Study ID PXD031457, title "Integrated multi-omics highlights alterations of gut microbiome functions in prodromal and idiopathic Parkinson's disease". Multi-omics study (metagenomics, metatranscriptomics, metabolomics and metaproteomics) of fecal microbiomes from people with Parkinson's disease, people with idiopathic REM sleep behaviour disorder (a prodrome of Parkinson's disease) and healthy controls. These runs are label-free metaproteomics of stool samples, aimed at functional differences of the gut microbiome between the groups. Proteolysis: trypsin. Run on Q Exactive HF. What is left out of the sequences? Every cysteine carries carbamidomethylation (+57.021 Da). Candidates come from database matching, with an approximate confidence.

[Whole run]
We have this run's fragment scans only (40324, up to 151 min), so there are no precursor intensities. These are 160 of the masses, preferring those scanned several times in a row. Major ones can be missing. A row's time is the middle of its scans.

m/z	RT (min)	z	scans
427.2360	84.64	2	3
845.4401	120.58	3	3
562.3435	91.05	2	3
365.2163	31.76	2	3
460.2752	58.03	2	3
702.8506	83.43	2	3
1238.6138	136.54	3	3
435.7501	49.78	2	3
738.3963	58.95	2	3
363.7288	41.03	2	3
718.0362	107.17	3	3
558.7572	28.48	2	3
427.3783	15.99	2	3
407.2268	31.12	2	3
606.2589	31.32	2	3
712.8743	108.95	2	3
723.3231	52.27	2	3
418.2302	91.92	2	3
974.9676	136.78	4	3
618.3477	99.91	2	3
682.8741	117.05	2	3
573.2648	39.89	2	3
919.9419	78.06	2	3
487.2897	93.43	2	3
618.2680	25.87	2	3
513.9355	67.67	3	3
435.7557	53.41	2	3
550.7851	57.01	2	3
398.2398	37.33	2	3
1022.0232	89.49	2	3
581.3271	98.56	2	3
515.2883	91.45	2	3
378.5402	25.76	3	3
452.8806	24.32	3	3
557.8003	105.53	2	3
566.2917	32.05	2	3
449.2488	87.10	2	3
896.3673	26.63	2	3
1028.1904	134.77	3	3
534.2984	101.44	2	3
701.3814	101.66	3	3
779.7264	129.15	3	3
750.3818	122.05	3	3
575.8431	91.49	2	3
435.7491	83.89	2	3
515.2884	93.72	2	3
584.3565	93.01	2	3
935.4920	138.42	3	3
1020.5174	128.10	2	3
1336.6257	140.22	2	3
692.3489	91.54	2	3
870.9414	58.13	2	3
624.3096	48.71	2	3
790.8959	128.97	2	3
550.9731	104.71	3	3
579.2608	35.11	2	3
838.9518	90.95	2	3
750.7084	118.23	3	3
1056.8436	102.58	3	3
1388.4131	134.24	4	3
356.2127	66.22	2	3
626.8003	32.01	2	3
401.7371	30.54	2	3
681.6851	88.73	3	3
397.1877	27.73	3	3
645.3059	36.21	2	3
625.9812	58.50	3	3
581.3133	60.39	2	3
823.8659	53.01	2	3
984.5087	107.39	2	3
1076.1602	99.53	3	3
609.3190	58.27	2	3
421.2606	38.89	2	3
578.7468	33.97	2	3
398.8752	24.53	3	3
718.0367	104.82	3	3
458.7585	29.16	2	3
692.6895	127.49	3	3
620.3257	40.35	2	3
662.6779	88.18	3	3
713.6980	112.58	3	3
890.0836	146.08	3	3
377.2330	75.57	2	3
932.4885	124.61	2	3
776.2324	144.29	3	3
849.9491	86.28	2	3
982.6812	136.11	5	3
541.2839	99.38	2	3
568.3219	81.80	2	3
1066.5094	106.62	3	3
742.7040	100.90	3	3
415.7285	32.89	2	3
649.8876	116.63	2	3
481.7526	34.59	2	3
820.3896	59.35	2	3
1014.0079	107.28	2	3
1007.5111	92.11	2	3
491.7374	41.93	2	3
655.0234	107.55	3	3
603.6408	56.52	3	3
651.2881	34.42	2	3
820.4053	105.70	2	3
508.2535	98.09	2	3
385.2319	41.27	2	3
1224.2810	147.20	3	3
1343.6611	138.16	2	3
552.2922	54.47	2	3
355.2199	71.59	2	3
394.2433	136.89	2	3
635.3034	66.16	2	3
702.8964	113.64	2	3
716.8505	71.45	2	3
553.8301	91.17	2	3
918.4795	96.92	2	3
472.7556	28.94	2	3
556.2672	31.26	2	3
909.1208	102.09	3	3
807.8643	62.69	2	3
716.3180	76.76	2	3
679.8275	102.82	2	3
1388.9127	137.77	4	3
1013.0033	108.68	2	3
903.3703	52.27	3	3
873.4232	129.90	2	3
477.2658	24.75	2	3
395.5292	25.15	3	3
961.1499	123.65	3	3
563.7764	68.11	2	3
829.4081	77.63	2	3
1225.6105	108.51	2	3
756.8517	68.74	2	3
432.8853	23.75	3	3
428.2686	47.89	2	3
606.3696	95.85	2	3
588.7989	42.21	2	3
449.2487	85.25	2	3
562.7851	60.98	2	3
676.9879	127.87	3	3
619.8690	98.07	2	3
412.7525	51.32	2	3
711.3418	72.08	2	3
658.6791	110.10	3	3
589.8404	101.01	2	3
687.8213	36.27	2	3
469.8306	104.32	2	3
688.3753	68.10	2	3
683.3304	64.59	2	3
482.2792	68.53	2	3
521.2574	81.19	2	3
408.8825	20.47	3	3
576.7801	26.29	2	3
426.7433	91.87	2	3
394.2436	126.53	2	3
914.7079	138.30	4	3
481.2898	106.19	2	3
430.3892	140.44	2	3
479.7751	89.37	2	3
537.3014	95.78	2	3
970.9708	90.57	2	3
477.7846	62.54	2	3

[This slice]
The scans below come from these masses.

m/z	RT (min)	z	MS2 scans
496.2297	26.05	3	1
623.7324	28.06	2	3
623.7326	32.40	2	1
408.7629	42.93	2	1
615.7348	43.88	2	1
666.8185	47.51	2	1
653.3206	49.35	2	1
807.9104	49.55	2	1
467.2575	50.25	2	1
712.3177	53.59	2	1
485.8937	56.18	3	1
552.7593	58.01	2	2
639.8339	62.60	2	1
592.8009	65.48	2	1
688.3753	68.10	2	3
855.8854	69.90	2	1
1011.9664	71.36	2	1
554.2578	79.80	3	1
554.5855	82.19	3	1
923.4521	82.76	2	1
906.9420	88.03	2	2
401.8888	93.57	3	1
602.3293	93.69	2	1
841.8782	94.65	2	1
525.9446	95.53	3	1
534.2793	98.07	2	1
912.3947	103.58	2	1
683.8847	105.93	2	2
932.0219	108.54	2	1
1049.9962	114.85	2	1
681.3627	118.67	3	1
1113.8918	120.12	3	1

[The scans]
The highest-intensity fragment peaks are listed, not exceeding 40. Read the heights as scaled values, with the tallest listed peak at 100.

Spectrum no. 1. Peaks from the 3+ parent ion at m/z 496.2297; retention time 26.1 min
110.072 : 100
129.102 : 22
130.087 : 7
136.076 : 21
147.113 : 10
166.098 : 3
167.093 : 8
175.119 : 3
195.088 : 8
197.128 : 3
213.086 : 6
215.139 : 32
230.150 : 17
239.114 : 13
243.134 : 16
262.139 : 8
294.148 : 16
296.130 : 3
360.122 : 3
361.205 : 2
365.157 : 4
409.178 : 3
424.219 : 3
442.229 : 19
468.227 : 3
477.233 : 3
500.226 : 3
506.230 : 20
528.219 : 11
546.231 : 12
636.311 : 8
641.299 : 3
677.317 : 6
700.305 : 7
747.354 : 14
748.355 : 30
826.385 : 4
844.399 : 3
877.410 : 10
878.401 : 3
Fragment assignments: 147.113 = y1, 294.148 = y2, 409.178 = y3, 506.230 = y4, 700.305 = y6, 239.114 = b2, 296.130 = b3, 546.231 = b5, 844.399 = b8, 129.102 = y1-H2O, 130.087 = y1-NH3, 230.150 = y2-CH4SO, 442.229 = y4-CH4SO, 636.311 = y6-CH4SO, 365.157 = b4-H2O, 528.219 = b5-H2O, 641.299 = b6-H2O, 826.385 = b8-H2O, 167.093 = int. GH-CO, 195.088 = int. GH, 213.086 = int. PD, 360.122 = int. PDM(+15.99), 110.072 = H immonium, 136.076 = Y immonium
What it could be: {"HTGSYLQGHPDM(+15.99)K": "99%"}

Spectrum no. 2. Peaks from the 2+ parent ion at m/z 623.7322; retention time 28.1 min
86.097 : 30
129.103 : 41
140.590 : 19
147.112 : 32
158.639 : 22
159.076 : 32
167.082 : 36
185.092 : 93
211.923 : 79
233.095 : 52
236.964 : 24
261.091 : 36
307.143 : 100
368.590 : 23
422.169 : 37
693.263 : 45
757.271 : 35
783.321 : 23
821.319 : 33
Fragment assignments: 147.112 = y1, 307.143 = y2, 422.169 = y3, 757.271 = y6, 261.091 = b2, 129.103 = y1-H2O, 693.263 = y6-CH4SO, 821.319 = y8-CH4SO, 233.095 = a2
What it could be: {"EMTGAGMM(+15.99)DCK": "50%", "EMTGAGM(+15.99)MDCK": "50%"}
Positional isomers that this scan does not fully resolve.

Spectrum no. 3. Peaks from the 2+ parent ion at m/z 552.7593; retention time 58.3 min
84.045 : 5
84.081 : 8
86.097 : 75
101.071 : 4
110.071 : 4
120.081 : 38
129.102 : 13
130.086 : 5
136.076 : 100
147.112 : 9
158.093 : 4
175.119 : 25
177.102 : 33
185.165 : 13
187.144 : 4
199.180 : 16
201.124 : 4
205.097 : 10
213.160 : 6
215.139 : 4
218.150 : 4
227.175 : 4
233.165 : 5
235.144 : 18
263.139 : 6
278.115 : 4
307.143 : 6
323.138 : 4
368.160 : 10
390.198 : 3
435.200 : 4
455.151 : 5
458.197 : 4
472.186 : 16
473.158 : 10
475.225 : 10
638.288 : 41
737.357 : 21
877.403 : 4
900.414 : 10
Fragment assignments: 175.119 = y1, 475.225 = y4, 638.288 = y5, 737.357 = y6, 900.414 = y7, 205.097 = b2, 368.160 = b3, 158.093 = y1-NH3, 458.197 = y4-NH3, 177.102 = a2, 235.144 = int. YV-CO, 263.139 = int. YV, 278.115 = int. YN, 120.081 = F immonium, 136.076 = Y immonium
What it could be: {"GFYVYNADR": "99%"}

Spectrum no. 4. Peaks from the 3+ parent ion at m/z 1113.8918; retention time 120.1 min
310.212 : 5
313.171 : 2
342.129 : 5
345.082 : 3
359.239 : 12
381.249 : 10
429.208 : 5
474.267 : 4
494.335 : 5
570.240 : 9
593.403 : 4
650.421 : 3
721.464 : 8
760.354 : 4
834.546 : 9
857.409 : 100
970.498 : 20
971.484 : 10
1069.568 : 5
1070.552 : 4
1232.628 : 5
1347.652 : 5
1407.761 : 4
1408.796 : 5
Fragment assignments: nothing assigned
What it could be: unidentified

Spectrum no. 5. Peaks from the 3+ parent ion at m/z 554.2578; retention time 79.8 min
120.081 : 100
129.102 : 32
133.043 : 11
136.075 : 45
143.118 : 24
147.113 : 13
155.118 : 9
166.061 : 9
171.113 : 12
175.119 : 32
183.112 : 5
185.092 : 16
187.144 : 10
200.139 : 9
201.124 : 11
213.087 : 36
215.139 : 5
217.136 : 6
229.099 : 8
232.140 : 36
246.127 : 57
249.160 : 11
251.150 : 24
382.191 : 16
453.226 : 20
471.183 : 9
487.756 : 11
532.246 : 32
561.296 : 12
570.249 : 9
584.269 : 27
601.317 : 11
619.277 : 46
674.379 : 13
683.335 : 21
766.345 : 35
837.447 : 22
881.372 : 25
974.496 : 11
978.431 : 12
Fragment assignments: 175.119 = y1, 532.246 = y5, 619.277 = y6, 766.345 = y7, 881.372 = y8, 978.431 = y9, 251.150 = b2, 382.191 = b3, 453.226 = b4, 584.269 = b5, 683.335 = b6, 185.092 = int. PD-CO, 213.087 = int. PD, 471.183 = int. HMAM, 120.081 = F immonium
What it could be: {"IHMAMVPDFSGNGER": "99%"}

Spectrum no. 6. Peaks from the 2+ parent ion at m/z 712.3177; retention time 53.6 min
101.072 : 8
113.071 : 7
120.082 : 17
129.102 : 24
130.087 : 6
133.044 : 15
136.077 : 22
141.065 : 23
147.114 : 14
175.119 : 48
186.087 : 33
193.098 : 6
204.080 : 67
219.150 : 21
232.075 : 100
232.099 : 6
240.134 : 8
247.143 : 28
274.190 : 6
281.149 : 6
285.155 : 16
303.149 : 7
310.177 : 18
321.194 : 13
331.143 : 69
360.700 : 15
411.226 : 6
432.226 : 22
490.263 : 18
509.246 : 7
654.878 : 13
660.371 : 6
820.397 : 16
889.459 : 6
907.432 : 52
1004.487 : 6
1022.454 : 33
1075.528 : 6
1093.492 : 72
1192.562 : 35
Fragment assignments: 175.119 = y1, 490.263 = y4, 660.371 = y6, 820.397 = y7, 907.432 = y8, 1022.454 = y9, 1093.492 = y10, 1192.562 = y11, 232.075 = b2, 331.143 = b3, 133.044 = a1, 204.080 = a2, 303.149 = a3
What it could be: {"CAVADSCAVSIDR": "99%"}

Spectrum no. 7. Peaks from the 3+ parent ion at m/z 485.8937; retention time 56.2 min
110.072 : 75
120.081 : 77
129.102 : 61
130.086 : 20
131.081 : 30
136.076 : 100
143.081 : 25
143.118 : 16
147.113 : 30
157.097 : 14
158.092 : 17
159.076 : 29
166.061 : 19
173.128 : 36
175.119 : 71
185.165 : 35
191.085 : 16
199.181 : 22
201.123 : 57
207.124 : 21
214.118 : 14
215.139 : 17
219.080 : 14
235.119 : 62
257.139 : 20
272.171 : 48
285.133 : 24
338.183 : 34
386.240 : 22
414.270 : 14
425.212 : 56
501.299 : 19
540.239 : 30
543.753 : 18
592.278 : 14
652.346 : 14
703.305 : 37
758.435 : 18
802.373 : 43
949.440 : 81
Fragment assignments: 175.119 = y1, 338.183 = y2, 425.212 = y3, 540.239 = y4, 703.305 = y5, 802.373 = y6, 949.440 = y7, 543.753 = y8²⁺, 592.278 = y9²⁺, 159.076 = b2, 158.092 = y1-NH3, 131.081 = a2, 207.124 = int. PH-CO, 235.119 = int. PH, 257.139 = int. HF-CO, 285.133 = int. HF, 110.072 = H immonium, 120.081 = F immonium, 136.076 = Y immonium
What it could be: {"TGNPHFVYDSYR": "99%"}

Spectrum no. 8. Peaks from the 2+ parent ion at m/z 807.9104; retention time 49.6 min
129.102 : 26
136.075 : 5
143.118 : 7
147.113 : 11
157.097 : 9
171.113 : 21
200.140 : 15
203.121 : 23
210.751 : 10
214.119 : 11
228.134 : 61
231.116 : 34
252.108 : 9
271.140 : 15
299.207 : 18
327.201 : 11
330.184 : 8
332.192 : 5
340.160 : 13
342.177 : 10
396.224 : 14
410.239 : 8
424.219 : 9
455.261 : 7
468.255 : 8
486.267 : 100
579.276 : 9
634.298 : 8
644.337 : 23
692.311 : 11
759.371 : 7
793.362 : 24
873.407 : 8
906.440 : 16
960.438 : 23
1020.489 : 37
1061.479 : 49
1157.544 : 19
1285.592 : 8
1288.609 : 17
Fragment assignments: 147.113 = y1, 332.192 = y4, 486.267 = y6, 644.337 = y8, 759.371 = y9, 873.407 = y10, 960.438 = y11, 1061.479 = y12, 1288.609 = y14, 171.113 = b2, 228.134 = b3, 327.201 = b4, 129.102 = y1-H2O, 1157.544 = y13-NH3, 579.276 = y13-NH3²⁺, 424.219 = b5-NH3, 143.118 = a2, 200.140 = a3, 299.207 = a4, 157.097 = int. GV, 214.119 = int. VN, 271.140 = int. GVN, 340.160 = int. PGGGA, 342.177 = int. AGVN
What it could be: {"VAGVNITSNDGTPGGGAK": "99%"}

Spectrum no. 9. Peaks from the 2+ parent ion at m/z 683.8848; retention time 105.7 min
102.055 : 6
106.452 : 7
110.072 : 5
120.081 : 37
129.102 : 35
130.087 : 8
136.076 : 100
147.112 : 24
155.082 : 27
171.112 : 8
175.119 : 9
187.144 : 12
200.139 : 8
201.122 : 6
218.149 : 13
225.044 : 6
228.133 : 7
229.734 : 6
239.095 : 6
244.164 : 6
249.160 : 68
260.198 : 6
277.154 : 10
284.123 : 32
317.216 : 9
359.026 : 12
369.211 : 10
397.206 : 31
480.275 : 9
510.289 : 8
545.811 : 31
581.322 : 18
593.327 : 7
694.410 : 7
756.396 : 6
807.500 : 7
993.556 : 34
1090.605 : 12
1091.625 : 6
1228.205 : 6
Fragment assignments: 147.112 = y1, 218.149 = y2, 317.216 = y3, 480.275 = y4, 581.322 = y5, 694.410 = y6, 807.500 = y7, 993.556 = y9, 1090.605 = y10, 545.811 = y10²⁺, 277.154 = b2, 129.102 = y1-H2O, 130.087 = y1-NH3, 200.139 = y2-H2O, 201.122 = y2-NH3, 249.160 = a2, 155.082 = int. PG, 171.112 = int. VA, 284.123 = int. PGE, 397.206 = int. LPGE, 510.289 = int. PGELL, 102.055 = E immonium, 136.076 = Y immonium, 1091.625 = y10 13C
What it could be: {"YLPGELLTYVAK": "99%"}

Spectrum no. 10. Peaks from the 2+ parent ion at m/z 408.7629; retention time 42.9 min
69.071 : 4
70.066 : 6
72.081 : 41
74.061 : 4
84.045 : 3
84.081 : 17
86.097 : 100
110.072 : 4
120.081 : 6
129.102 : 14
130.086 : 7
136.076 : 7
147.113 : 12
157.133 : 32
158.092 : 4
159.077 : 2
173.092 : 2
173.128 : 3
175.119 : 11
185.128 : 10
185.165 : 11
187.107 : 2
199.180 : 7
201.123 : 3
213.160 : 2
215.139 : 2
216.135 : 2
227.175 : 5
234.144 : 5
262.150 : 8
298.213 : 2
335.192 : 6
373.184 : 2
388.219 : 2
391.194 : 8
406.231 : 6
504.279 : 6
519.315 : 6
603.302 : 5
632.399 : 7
Fragment assignments: 147.113 = y1, 234.144 = y2, 335.192 = y3, 406.231 = y4, 519.315 = y5, 632.399 = y6, 185.128 = b2, 298.213 = b3, 129.102 = y1-H2O, 130.086 = y1-NH3, 216.135 = y2-H2O, 388.219 = y4-H2O, 157.133 = a2, 173.092 = int. AT, 199.180 = int. II-CO, 227.175 = int. II, 74.061 = T immonium, 84.081 = K-NH3 immonium, 86.097 = L/I immonium
What it could be: {"AIILATSK": "95%"}

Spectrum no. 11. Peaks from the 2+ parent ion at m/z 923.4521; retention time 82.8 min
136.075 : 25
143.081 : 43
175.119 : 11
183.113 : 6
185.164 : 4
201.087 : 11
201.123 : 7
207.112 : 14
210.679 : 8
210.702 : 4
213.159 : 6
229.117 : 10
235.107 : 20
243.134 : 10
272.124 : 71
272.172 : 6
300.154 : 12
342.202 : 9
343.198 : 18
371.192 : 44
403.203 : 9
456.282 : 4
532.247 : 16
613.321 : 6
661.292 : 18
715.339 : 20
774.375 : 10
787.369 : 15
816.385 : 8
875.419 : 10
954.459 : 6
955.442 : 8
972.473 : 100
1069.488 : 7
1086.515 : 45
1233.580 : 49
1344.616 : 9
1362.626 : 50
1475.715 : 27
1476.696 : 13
Fragment assignments: 175.119 = y1, 403.203 = y3, 532.247 = y4, 661.292 = y5, 774.375 = y6, 875.419 = y7, 972.473 = y8, 1086.515 = y9, 1233.580 = y10, 1362.626 = y11, 1475.715 = y12, 143.081 = b2, 272.124 = b3, 371.192 = b4, 613.321 = b6, 955.442 = y8-NH3, 1069.488 = y9-NH3, 1344.616 = y11-H2O, 954.459 = b9-NH3, 343.198 = a4, 185.164 = int. VI-CO, 201.087 = int. AE, 201.123 = int. EV-CO, 213.159 = int. VI, 229.117 = int. EV, 243.134 = int. IE, 300.154 = int. AEV, 342.202 = int. EVI, 1476.696 = y12 13C
What it could be: {"AAEVIEFNPTLEENNR": "99%"}

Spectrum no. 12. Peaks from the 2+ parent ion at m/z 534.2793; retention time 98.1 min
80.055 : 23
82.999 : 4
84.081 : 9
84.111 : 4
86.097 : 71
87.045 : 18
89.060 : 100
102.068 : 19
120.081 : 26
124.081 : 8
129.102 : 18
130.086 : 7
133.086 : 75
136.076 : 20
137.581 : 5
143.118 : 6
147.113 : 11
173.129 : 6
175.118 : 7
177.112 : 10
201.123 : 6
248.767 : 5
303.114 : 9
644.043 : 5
Fragment assignments: nothing assigned
What it could be: none found

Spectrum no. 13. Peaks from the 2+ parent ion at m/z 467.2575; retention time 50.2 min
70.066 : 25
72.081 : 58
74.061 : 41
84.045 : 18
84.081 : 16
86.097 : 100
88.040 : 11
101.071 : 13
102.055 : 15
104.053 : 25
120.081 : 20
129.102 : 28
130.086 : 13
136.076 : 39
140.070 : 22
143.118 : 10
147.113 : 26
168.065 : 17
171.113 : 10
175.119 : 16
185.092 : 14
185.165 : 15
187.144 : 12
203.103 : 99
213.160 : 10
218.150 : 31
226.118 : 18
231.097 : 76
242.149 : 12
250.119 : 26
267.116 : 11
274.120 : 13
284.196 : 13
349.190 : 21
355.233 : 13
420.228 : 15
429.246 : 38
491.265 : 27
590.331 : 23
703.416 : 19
Fragment assignments: 147.113 = y1, 218.150 = y2, 349.190 = y3, 420.228 = y4, 491.265 = y5, 590.331 = y6, 703.416 = y7, 231.097 = b2, 129.102 = y1-H2O, 130.086 = y1-NH3, 74.061 = a1, 203.103 = a2, 143.118 = int. VA-CO, 171.113 = int. VA, 185.165 = int. LV-CO, 213.160 = int. LV, 242.149 = int. VAA, 274.120 = int. AAM, 284.196 = int. LVA, 355.233 = int. LVAA, 72.081 = V immonium, 84.045 = E-H2O immonium, 84.081 = K-NH3 immonium, 86.097 = L/I immonium, 102.055 = E immonium, 104.053 = M immonium
What it could be: {"TELVAAMAK": "99%"}

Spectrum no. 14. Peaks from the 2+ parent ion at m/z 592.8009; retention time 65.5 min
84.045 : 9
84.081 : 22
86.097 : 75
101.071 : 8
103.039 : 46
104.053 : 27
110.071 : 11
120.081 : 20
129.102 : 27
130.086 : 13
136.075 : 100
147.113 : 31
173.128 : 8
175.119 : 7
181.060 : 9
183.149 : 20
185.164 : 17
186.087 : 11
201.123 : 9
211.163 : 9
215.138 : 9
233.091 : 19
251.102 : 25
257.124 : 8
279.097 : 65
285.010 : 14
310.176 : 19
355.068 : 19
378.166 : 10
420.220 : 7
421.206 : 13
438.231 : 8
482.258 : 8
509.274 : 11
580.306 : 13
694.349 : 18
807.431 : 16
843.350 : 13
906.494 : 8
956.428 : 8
Fragment assignments: 147.113 = y1, 310.176 = y2, 438.231 = y3, 509.274 = y4, 580.306 = y5, 694.349 = y6, 807.431 = y7, 906.494 = y8, 279.097 = b2, 378.166 = b3, 129.102 = y1-H2O, 130.086 = y1-NH3, 420.220 = y3-H2O, 421.206 = y3-NH3, 251.102 = a2, 186.087 = int. NA, 257.124 = int. NAA, 84.045 = Q-NH3 immonium, 84.081 = K-NH3 immonium, 86.097 = L/I immonium, 101.071 = Q immonium, 136.075 = Y immonium
What it could be: {"YDVLNAAQYK": "99%"}

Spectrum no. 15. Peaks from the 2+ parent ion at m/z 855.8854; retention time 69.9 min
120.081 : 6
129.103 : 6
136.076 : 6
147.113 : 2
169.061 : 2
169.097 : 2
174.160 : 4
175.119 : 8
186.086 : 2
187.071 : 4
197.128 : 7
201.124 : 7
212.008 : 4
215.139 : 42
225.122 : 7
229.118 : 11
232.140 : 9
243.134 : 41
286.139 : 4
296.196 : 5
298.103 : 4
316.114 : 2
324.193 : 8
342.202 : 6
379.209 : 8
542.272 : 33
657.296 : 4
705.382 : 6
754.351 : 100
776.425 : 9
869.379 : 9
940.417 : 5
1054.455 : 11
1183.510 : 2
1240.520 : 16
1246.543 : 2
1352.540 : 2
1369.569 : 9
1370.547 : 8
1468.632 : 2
Fragment assignments: 175.119 = y1, 232.140 = y2, 379.209 = y3, 542.272 = y4, 754.351 = y6, 869.379 = y7, 940.417 = y8, 1183.510 = y10, 1240.520 = y11, 1369.569 = y12, 1468.632 = y13, 243.134 = b2, 342.202 = b3, 1352.540 = y12-NH3, 225.122 = b2-H2O, 324.193 = b3-H2O, 215.139 = a2, 169.061 = int. EG-H2O, 186.086 = int. NA, 187.071 = int. EG, 201.124 = int. VE-CO, 229.118 = int. VE, 286.139 = int. VEG, 298.103 = int. EGE-H2O, 316.114 = int. EGE, 120.081 = F immonium, 136.076 = Y immonium
What it could be: {"ELVEGENADPDYFGR": "99%"}

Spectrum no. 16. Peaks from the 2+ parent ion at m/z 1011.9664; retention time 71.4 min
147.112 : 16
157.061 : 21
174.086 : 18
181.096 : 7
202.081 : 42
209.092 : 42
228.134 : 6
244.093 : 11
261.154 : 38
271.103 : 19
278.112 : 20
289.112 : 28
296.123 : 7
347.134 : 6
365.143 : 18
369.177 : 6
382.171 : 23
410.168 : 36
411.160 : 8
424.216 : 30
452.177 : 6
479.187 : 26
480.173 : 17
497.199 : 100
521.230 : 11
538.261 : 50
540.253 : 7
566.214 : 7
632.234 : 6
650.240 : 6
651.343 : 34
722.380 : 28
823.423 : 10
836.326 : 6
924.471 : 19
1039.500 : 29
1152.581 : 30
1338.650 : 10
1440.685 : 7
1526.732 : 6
Fragment assignments: 147.112 = y1, 261.154 = y2, 424.216 = y3, 538.261 = y4, 651.343 = y5, 722.380 = y6, 823.423 = y7, 924.471 = y8, 1039.500 = y9, 1152.581 = y10, 1338.650 = y12, 1526.732 = y14, 209.092 = b2, 296.123 = b3, 410.168 = b4, 497.199 = b5, 521.230 = y4-NH3, 278.112 = b3-H2O, 479.187 = b5-H2O, 480.173 = b5-NH3, 566.214 = b6-H2O, 181.096 = a2, 382.171 = a4, 174.086 = int. SN-CO, 202.081 = int. SN, 228.134 = int. LN, 271.103 = int. SNS-H2O, 289.112 = int. SNS
What it could be: {"(-17.03)-QPSNSSTGELDTTALNYNK": "99%"}

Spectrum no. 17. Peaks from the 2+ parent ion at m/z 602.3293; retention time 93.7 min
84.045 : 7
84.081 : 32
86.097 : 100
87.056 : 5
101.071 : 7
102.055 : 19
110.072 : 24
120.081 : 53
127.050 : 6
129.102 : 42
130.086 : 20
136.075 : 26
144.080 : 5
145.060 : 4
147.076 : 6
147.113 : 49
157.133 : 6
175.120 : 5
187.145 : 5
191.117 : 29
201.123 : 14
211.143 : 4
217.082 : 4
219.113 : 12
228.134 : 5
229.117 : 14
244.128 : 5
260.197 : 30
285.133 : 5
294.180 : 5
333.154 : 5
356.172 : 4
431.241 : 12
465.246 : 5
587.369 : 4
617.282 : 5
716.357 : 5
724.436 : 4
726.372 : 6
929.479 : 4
Fragment assignments: 147.113 = y1, 260.197 = y2, 587.369 = y5, 724.436 = y6, 219.113 = b2, 333.154 = b3, 617.282 = b5, 716.357 = b6, 129.102 = y1-H2O, 130.086 = y1-NH3, 191.117 = a2, 201.123 = int. ID-CO, 229.117 = int. ID, 285.133 = int. FH, 465.246 = int. HVID, 84.081 = K-NH3 immonium, 86.097 = L/I immonium, 87.056 = N immonium, 110.072 = H immonium, 120.081 = F immonium
What it could be: {"AFNFHVIDLK": "99%"}

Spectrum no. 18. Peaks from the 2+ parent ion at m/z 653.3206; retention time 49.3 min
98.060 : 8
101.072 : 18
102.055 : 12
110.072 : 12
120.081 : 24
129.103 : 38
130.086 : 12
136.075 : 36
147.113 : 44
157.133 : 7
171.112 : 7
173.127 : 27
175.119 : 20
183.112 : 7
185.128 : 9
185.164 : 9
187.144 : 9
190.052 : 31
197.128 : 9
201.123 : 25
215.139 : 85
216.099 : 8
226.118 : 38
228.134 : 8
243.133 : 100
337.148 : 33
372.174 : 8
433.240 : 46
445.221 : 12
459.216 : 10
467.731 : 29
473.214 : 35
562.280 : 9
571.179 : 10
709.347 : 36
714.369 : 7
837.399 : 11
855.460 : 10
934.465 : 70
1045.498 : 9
Fragment assignments: 147.113 = y1, 433.240 = y4, 562.280 = y5, 709.347 = y6, 837.399 = y7, 934.465 = y8, 467.731 = y8²⁺, 243.133 = b2, 372.174 = b3, 129.103 = y1-H2O, 130.086 = y1-NH3, 459.216 = y8-NH3²⁺, 1045.498 = y9-H2O, 215.139 = a2, 226.118 = int. PQ, 101.072 = Q immonium, 102.055 = E immonium, 120.081 = F immonium
What it could be: {"IEEPQFEGQTK": "98%"}

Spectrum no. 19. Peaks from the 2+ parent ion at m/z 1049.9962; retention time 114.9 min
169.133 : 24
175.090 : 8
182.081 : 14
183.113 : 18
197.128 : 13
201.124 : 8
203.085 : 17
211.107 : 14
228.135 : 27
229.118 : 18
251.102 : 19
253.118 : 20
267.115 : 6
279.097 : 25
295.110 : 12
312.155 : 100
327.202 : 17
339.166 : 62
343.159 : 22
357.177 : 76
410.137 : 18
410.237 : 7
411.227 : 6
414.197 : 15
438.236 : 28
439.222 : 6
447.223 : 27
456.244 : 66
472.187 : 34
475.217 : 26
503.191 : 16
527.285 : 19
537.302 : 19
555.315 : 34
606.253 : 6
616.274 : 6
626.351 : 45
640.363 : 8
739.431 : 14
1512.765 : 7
Fragment assignments: 182.081 = y1, 253.118 = y2, 229.118 = b2, 357.177 = b3, 456.244 = b4, 555.315 = b5, 626.351 = b6, 739.431 = b7, 211.107 = b2-H2O, 339.166 = b3-H2O, 438.236 = b4-H2O, 439.222 = b4-NH3, 537.302 = b5-H2O, 201.124 = a2, 169.133 = int. PV-CO, 175.090 = int. MA-CO, 197.128 = int. PV, 203.085 = int. MA, 228.135 = int. VQ, 251.102 = int. DY-CO, 267.115 = int. YM-CO, 279.097 = int. DY, 295.110 = int. YM, 312.155 = int. PVD, 327.202 = int. VQV, 343.159 = int. IND, 410.137 = int. DYM, 414.197 = int. AIND, 472.187 = int. CPVD, 475.217 = int. PVDY, 503.191 = int. NDLC, 606.253 = int. PVDYM
What it could be: {"EVQVVAINDLCPVDYMAY": "90%"}

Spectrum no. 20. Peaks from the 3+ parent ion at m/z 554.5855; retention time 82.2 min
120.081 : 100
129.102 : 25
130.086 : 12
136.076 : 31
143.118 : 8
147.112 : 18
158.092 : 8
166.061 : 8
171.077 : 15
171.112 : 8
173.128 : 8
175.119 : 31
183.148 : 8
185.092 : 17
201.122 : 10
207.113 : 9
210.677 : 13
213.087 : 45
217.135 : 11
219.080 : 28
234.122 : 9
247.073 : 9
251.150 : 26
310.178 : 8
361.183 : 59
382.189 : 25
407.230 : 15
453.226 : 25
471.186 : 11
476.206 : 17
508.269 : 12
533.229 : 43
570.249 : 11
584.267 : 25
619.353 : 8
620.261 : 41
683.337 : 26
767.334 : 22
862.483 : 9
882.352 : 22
Relative to scan 5, this peptide measures about 0.98 Da heavier. Recurring here: that scan's b2, b3, b4, b5, b6 and y1. Moved by the same mass: that scan's y5 to 533.229, y6 to 620.261, y7 to 767.334, y8 to 882.352.
Fragment assignments: 175.119 = y1, 361.183 = y3, 476.206 = y4, 533.229 = y5, 620.261 = y6, 767.334 = y7, 882.352 = y8, 251.150 = b2, 382.189 = b3, 453.226 = b4, 584.267 = b5, 683.337 = b6, 158.092 = y1-NH3, 185.092 = int. PD-CO, 213.087 = int. PD, 471.186 = int. HMAM, 120.081 = F immonium
What it could be: {"IHMAMVPDFSGN(+0.98)GER": "99%"}

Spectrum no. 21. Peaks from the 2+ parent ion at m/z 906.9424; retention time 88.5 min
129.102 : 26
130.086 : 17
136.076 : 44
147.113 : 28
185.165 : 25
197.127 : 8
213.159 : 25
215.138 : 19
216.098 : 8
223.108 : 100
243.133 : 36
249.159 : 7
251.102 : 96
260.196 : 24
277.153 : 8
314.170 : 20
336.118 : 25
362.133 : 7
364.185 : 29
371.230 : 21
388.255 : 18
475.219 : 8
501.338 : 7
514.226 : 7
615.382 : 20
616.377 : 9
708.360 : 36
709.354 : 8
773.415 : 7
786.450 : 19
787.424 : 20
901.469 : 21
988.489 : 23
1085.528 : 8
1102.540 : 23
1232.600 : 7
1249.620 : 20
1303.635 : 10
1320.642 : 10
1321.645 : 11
Fragment assignments: 147.113 = y1, 260.196 = y2, 388.255 = y3, 501.338 = y4, 615.382 = y5, 786.450 = y7, 901.469 = y8, 1102.540 = y10, 1249.620 = y11, 1320.642 = y12, 251.102 = b2, 364.185 = b3, 129.102 = y1-H2O, 130.086 = y1-NH3, 371.230 = y3-NH3, 1085.528 = y10-NH3, 1232.600 = y11-NH3, 1303.635 = y12-NH3, 475.219 = b4-H2O, 223.108 = a2, 215.138 = int. LE-CO, 243.133 = int. LE, 249.159 = int. YL-CO, 277.153 = int. YL, 314.170 = int. LEA, 136.076 = Y immonium, 616.377 = y5 13C, 1321.645 = y12 13C
What it could be: {"SYLEAFNSN(+0.98)GNNLQLK": "70%", "SYLEAFNSNGN(+0.98)NLQLK": "20%", "SYLEAFNSNGNN(+0.98)LQLK": "5%"}
Positional isomers that this scan does not fully resolve.

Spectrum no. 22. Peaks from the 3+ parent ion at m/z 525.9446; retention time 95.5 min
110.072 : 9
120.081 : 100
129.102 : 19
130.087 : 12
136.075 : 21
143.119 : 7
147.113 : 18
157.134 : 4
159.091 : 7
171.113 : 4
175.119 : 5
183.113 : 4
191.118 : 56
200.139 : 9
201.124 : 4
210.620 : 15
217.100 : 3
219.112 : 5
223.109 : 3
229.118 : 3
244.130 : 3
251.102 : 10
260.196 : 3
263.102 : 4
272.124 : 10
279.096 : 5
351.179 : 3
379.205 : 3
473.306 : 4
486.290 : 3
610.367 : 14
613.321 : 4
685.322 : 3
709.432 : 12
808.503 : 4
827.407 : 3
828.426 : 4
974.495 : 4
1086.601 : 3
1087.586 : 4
Fragment assignments: 147.113 = y1, 260.196 = y2, 473.306 = y5, 610.367 = y6, 709.432 = y7, 808.503 = y8, 486.290 = y9²⁺, 1086.601 = y10, 219.112 = b2, 129.102 = y1-H2O, 130.087 = y1-NH3, 191.118 = a2, 251.102 = int. DY-CO, 263.102 = int. FD, 272.124 = int. DGV, 279.096 = int. DY, 351.179 = int. HAAA, 379.205 = int. VHAA, 110.072 = H immonium, 120.081 = F immonium, 136.075 = Y immonium
What it could be: {"AFDGVDYVVHAAALK": "98%"}

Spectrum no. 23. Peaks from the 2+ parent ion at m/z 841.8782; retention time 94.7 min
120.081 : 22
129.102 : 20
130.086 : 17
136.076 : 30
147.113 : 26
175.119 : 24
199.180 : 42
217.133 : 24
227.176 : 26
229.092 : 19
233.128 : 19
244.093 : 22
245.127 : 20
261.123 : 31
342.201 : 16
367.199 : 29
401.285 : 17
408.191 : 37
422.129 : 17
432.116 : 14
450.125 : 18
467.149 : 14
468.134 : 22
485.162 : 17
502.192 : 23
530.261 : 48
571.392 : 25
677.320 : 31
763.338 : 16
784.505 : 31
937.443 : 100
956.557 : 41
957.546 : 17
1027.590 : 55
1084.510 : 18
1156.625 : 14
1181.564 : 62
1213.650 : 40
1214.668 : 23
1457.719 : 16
Fragment assignments: 147.113 = y1, 367.199 = y3, 530.261 = y4, 677.320 = y5, 937.443 = y7, 1084.510 = y8, 1181.564 = y9, 502.192 = b5, 129.102 = y1-H2O, 130.086 = y1-NH3, 485.162 = b5-NH3, 408.191 = int. FPY, 120.081 = F immonium, 136.076 = Y immonium
What it could be: {"GSNNEPFPYFYGYK": "99%"}
Apparently also in the isolation window: LLDQGEAGDNVGLLLR (2+), giving 175.119 = y1, 227.176 = b2, 342.201 = b3, 401.285 = y3, 571.392 = y5, 784.505 = y7, 956.557 = y9, 1027.590 = y10, 1156.625 = y11, 1213.650 = y12

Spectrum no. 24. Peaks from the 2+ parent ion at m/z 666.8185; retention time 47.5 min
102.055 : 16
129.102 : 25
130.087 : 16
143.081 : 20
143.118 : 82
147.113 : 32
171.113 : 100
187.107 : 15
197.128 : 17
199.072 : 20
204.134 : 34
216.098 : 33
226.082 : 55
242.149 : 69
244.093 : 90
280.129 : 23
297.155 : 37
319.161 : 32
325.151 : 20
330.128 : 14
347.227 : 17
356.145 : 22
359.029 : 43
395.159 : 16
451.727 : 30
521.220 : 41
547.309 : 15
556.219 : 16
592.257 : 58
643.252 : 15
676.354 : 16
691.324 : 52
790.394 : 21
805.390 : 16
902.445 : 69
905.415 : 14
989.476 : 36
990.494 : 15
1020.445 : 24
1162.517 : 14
Fragment assignments: 147.113 = y1, 204.134 = y2, 319.161 = y3, 521.220 = y5, 592.257 = y6, 691.324 = y7, 790.394 = y8, 905.415 = y9, 1020.445 = y10, 1162.517 = y12, 171.113 = b2, 242.149 = b3, 129.102 = y1-H2O, 130.087 = y1-NH3, 187.107 = y2-NH3, 143.118 = a2, 143.081 = int. AA, 330.128 = int. DDV
What it could be: {"GLAADDVVASDDGK": "99%"}

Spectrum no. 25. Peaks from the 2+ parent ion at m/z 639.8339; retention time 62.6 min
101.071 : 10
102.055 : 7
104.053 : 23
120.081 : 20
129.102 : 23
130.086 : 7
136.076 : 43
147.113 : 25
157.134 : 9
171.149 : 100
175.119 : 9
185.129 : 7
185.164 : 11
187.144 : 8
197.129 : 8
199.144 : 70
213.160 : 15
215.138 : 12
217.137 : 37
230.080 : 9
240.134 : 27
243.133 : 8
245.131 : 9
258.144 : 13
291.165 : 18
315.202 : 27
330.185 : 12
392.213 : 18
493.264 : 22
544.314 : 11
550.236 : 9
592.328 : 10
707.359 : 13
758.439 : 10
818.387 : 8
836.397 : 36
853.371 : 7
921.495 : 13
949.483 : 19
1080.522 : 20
Fragment assignments: 147.113 = y1, 291.165 = y3, 392.213 = y4, 493.264 = y5, 592.328 = y6, 707.359 = y7, 836.397 = y8, 949.483 = y9, 1080.522 = y10, 199.144 = b2, 330.185 = b3, 129.102 = y1-H2O, 130.086 = y1-NH3, 818.387 = y8-H2O, 171.149 = a2, 215.138 = int. IE-CO, 217.137 = int. MI-CO, 243.133 = int. IE, 245.131 = int. MI, 102.055 = E immonium, 104.053 = M immonium
What it could be: {"VVMIEDVTTSGK": "99%"}

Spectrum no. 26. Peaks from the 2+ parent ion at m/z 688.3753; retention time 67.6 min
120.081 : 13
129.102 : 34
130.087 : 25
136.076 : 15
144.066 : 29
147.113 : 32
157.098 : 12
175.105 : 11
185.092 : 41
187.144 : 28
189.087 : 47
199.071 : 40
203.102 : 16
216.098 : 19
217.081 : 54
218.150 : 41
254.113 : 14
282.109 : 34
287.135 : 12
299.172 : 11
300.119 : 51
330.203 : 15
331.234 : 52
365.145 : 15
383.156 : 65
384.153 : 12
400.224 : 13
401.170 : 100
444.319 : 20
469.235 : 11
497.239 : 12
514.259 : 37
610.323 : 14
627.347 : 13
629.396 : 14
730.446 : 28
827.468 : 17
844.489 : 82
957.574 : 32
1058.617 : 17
Fragment assignments: nothing assigned
What it could be: none found

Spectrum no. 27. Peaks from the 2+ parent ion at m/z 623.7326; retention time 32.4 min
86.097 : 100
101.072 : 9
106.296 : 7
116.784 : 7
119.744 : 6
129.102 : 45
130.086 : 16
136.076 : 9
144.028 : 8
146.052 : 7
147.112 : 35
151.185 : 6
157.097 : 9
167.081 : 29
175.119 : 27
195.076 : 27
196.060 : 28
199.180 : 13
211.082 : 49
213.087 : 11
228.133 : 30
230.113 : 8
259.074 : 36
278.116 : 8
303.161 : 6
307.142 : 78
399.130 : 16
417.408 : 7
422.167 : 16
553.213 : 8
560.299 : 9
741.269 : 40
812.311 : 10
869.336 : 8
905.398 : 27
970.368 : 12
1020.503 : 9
Fragment assignments: 147.112 = y1, 307.142 = y2, 422.167 = y3, 553.213 = y4, 741.269 = y6, 812.311 = y7, 869.336 = y8, 970.368 = y9, 129.102 = y1-H2O, 130.086 = y1-NH3, 213.087 = b2-CH4SO, 259.074 = b2-H2O, 230.113 = int. TGA
What it could be: {"EM(+15.99)TGAGMMDCK": "99%"}

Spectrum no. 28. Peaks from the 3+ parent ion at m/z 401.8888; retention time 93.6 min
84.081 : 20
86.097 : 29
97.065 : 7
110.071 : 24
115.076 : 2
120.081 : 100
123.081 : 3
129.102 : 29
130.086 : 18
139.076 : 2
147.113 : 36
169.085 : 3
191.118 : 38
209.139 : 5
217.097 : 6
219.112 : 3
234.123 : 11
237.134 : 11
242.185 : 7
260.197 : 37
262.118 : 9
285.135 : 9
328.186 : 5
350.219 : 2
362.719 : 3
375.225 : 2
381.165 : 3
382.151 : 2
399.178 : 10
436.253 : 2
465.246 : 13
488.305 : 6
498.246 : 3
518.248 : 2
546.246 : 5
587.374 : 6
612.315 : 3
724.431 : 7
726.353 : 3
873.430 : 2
The same neutral mass as scan 17, at another charge and at about the same time. Shared peaks include scan 17's b2, y1, y2, y5 and y6.
Fragment assignments: 147.113 = y1, 260.197 = y2, 375.225 = y3, 488.305 = y4, 587.374 = y5, 724.431 = y6, 362.719 = y6²⁺, 436.253 = y7²⁺, 219.112 = b2, 129.102 = y1-H2O, 130.086 = y1-NH3, 242.185 = y2-H2O, 191.118 = a2, 209.139 = int. HV-CO, 234.123 = int. FN-CO, 237.134 = int. HV, 262.118 = int. FN, 285.135 = int. FH, 328.186 = int. VID, 350.219 = int. HVI, 399.178 = int. NFH, 465.246 = int. HVID, 498.246 = int. NFHV, 546.246 = int. FNFH, 84.081 = K-NH3 immonium, 86.097 = L/I immonium, 110.071 = H immonium, 120.081 = F immonium
What it could be: {"AFNFHVIDLK": "99%"}

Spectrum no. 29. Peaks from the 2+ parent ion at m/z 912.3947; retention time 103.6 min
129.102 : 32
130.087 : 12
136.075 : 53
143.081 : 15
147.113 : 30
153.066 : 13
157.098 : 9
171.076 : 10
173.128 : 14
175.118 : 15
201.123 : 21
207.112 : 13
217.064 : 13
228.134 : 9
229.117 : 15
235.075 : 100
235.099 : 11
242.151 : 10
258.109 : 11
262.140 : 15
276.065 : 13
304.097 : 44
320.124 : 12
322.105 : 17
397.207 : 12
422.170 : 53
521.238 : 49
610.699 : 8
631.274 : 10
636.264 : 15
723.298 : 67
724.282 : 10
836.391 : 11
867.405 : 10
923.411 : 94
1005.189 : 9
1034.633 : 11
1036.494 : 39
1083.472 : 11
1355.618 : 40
Fragment assignments: 147.113 = y1, 262.140 = y2, 422.170 = y3, 521.238 = y4, 636.264 = y5, 723.298 = y6, 923.411 = y8, 1036.494 = y9, 1355.618 = y12, 235.075 = b2, 322.105 = b3, 129.102 = y1-H2O, 130.087 = y1-NH3, 171.076 = b2-CH4SO, 217.064 = b2-H2O, 258.109 = b3-CH4SO, 304.097 = b3-H2O, 1083.472 = b10-H2O, 173.128 = int. IS-CO, 201.123 = int. IS, 276.065 = int. CD, 320.124 = int. FGD
What it could be: {"M(+15.99)SSFGDFISLSDVCDK": "99%"}

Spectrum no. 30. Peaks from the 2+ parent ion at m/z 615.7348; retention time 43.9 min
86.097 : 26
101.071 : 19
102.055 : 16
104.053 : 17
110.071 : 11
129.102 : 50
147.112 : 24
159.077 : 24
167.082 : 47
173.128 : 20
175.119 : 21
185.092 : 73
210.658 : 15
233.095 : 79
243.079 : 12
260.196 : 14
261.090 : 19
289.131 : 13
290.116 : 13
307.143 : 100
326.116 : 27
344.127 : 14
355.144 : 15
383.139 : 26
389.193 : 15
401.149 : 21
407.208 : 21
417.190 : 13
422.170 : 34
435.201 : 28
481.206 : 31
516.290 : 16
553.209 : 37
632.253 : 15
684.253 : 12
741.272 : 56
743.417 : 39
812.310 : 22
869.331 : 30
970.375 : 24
Compared with scan 27, this peptide measures about 16.00 Da lighter. The peaks in common include scan 27's y1, y2, y3, y4, y6, y7, y8 and y9.
Fragment assignments: 147.112 = y1, 307.143 = y2, 422.170 = y3, 553.209 = y4, 684.253 = y5, 741.272 = y6, 812.310 = y7, 869.331 = y8, 970.375 = y9, 261.090 = b2, 129.102 = y1-H2O, 289.131 = y2-H2O, 290.116 = y2-NH3, 243.079 = b2-H2O, 344.127 = b3-H2O, 401.149 = b4-H2O, 102.055 = a1, 233.095 = a2, 159.077 = int. TG, 104.053 = M immonium
What it could be: {"EMTGAGMMDCK": "99%"}

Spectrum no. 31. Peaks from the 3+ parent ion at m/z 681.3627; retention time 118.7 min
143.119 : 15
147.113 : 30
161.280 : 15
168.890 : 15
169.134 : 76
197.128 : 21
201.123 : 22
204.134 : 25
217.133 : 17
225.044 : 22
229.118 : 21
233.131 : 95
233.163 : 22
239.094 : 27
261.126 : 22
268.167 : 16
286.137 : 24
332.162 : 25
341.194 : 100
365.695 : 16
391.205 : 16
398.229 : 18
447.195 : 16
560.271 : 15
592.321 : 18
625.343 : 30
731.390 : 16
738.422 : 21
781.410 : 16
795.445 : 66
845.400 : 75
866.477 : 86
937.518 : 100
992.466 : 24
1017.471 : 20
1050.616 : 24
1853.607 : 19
Fragment assignments: 147.113 = y1, 204.134 = y2, 341.194 = y3, 625.343 = y6, 738.422 = y7, 795.445 = y8, 398.229 = y8²⁺, 866.477 = y9, 937.518 = y10, 1050.616 = y11, 261.126 = b2, 332.162 = b3, 447.195 = b4, 560.271 = b5, 845.400 = b8, 992.466 = b9, 197.128 = b2-CH4SO, 268.167 = b3-CH4SO, 781.410 = b8-CH4SO, 233.131 = a2, 201.123 = int. DL-CO, 229.118 = int. DL, 286.137 = int. DLG
What it could be: {"M(+15.99)IADLGIDFLAAGIGNIHGK": "99%"}

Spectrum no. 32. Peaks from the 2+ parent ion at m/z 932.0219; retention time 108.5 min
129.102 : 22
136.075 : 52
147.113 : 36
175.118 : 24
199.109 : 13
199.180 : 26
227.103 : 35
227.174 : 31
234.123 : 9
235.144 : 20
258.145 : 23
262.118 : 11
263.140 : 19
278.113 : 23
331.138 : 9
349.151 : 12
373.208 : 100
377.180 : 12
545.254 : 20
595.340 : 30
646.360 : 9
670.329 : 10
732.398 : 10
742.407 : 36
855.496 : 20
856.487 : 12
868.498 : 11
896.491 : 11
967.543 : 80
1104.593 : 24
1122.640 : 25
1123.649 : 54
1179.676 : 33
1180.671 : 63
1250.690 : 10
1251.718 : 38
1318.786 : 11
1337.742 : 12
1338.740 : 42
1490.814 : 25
Fragment assignments: 147.113 = y1, 373.208 = y3, 545.254 = y5, 967.543 = y9, 1104.593 = y10, 227.174 = b2, 646.360 = b6, 896.491 = b8, 1318.786 = b12, 1490.814 = b14, 129.102 = y1-H2O, 258.145 = y2-H2O, 742.407 = b7-NH3, 199.180 = a2, 868.498 = a8, 199.109 = int. PE-CO, 227.103 = int. PE, 234.123 = int. NF-CO, 262.118 = int. NF, 331.138 = int. SNF-H2O, 349.151 = int. SNF, 595.340 = int. PILVGD
What it could be: {"LLASNFLHPILVGDPEK": "90%"}

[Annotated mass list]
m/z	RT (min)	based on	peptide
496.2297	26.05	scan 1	HTGSYLQGHPDM(+15.99)K
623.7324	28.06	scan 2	EMTGAGMM(+15.99)DCK (site uncertain)
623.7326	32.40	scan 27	EM(+15.99)TGAGMMDCK
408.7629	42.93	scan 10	AIILATSK
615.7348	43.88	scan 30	EMTGAGMMDCK
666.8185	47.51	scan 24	GLAADDVVASDDGK
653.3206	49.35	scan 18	IEEPQFEGQTK
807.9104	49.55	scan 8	VAGVNITSNDGTPGGGAK
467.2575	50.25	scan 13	TELVAAMAK
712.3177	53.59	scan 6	CAVADSCAVSIDR
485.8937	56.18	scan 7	TGNPHFVYDSYR
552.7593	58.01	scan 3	GFYVYNADR
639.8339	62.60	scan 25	VVMIEDVTTSGK
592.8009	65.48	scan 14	YDVLNAAQYK
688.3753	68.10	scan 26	unknown
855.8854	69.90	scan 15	ELVEGENADPDYFGR
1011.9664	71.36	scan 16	(-17.03)-QPSNSSTGELDTTALNYNK
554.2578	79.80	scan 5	IHMAMVPDFSGNGER
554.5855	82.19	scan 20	IHMAMVPDFSGN(+0.98)GER
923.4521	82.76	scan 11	AAEVIEFNPTLEENNR
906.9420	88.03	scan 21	SYLEAFNSN(+0.98)GNNLQLK (site uncertain)
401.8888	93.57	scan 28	AFNFHVIDLK
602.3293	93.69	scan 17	AFNFHVIDLK
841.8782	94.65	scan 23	GSNNEPFPYFYGYK
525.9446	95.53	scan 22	AFDGVDYVVHAAALK
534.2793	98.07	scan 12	unknown
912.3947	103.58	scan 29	M(+15.99)SSFGDFISLSDVCDK
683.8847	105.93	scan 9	YLPGELLTYVAK
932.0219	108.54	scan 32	LLASNFLHPILVGDPEK
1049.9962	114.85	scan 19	EVQVVAINDLCPVDYMAY
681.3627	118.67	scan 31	M(+15.99)IADLGIDFLAAGIGNIHGK
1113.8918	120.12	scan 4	unknown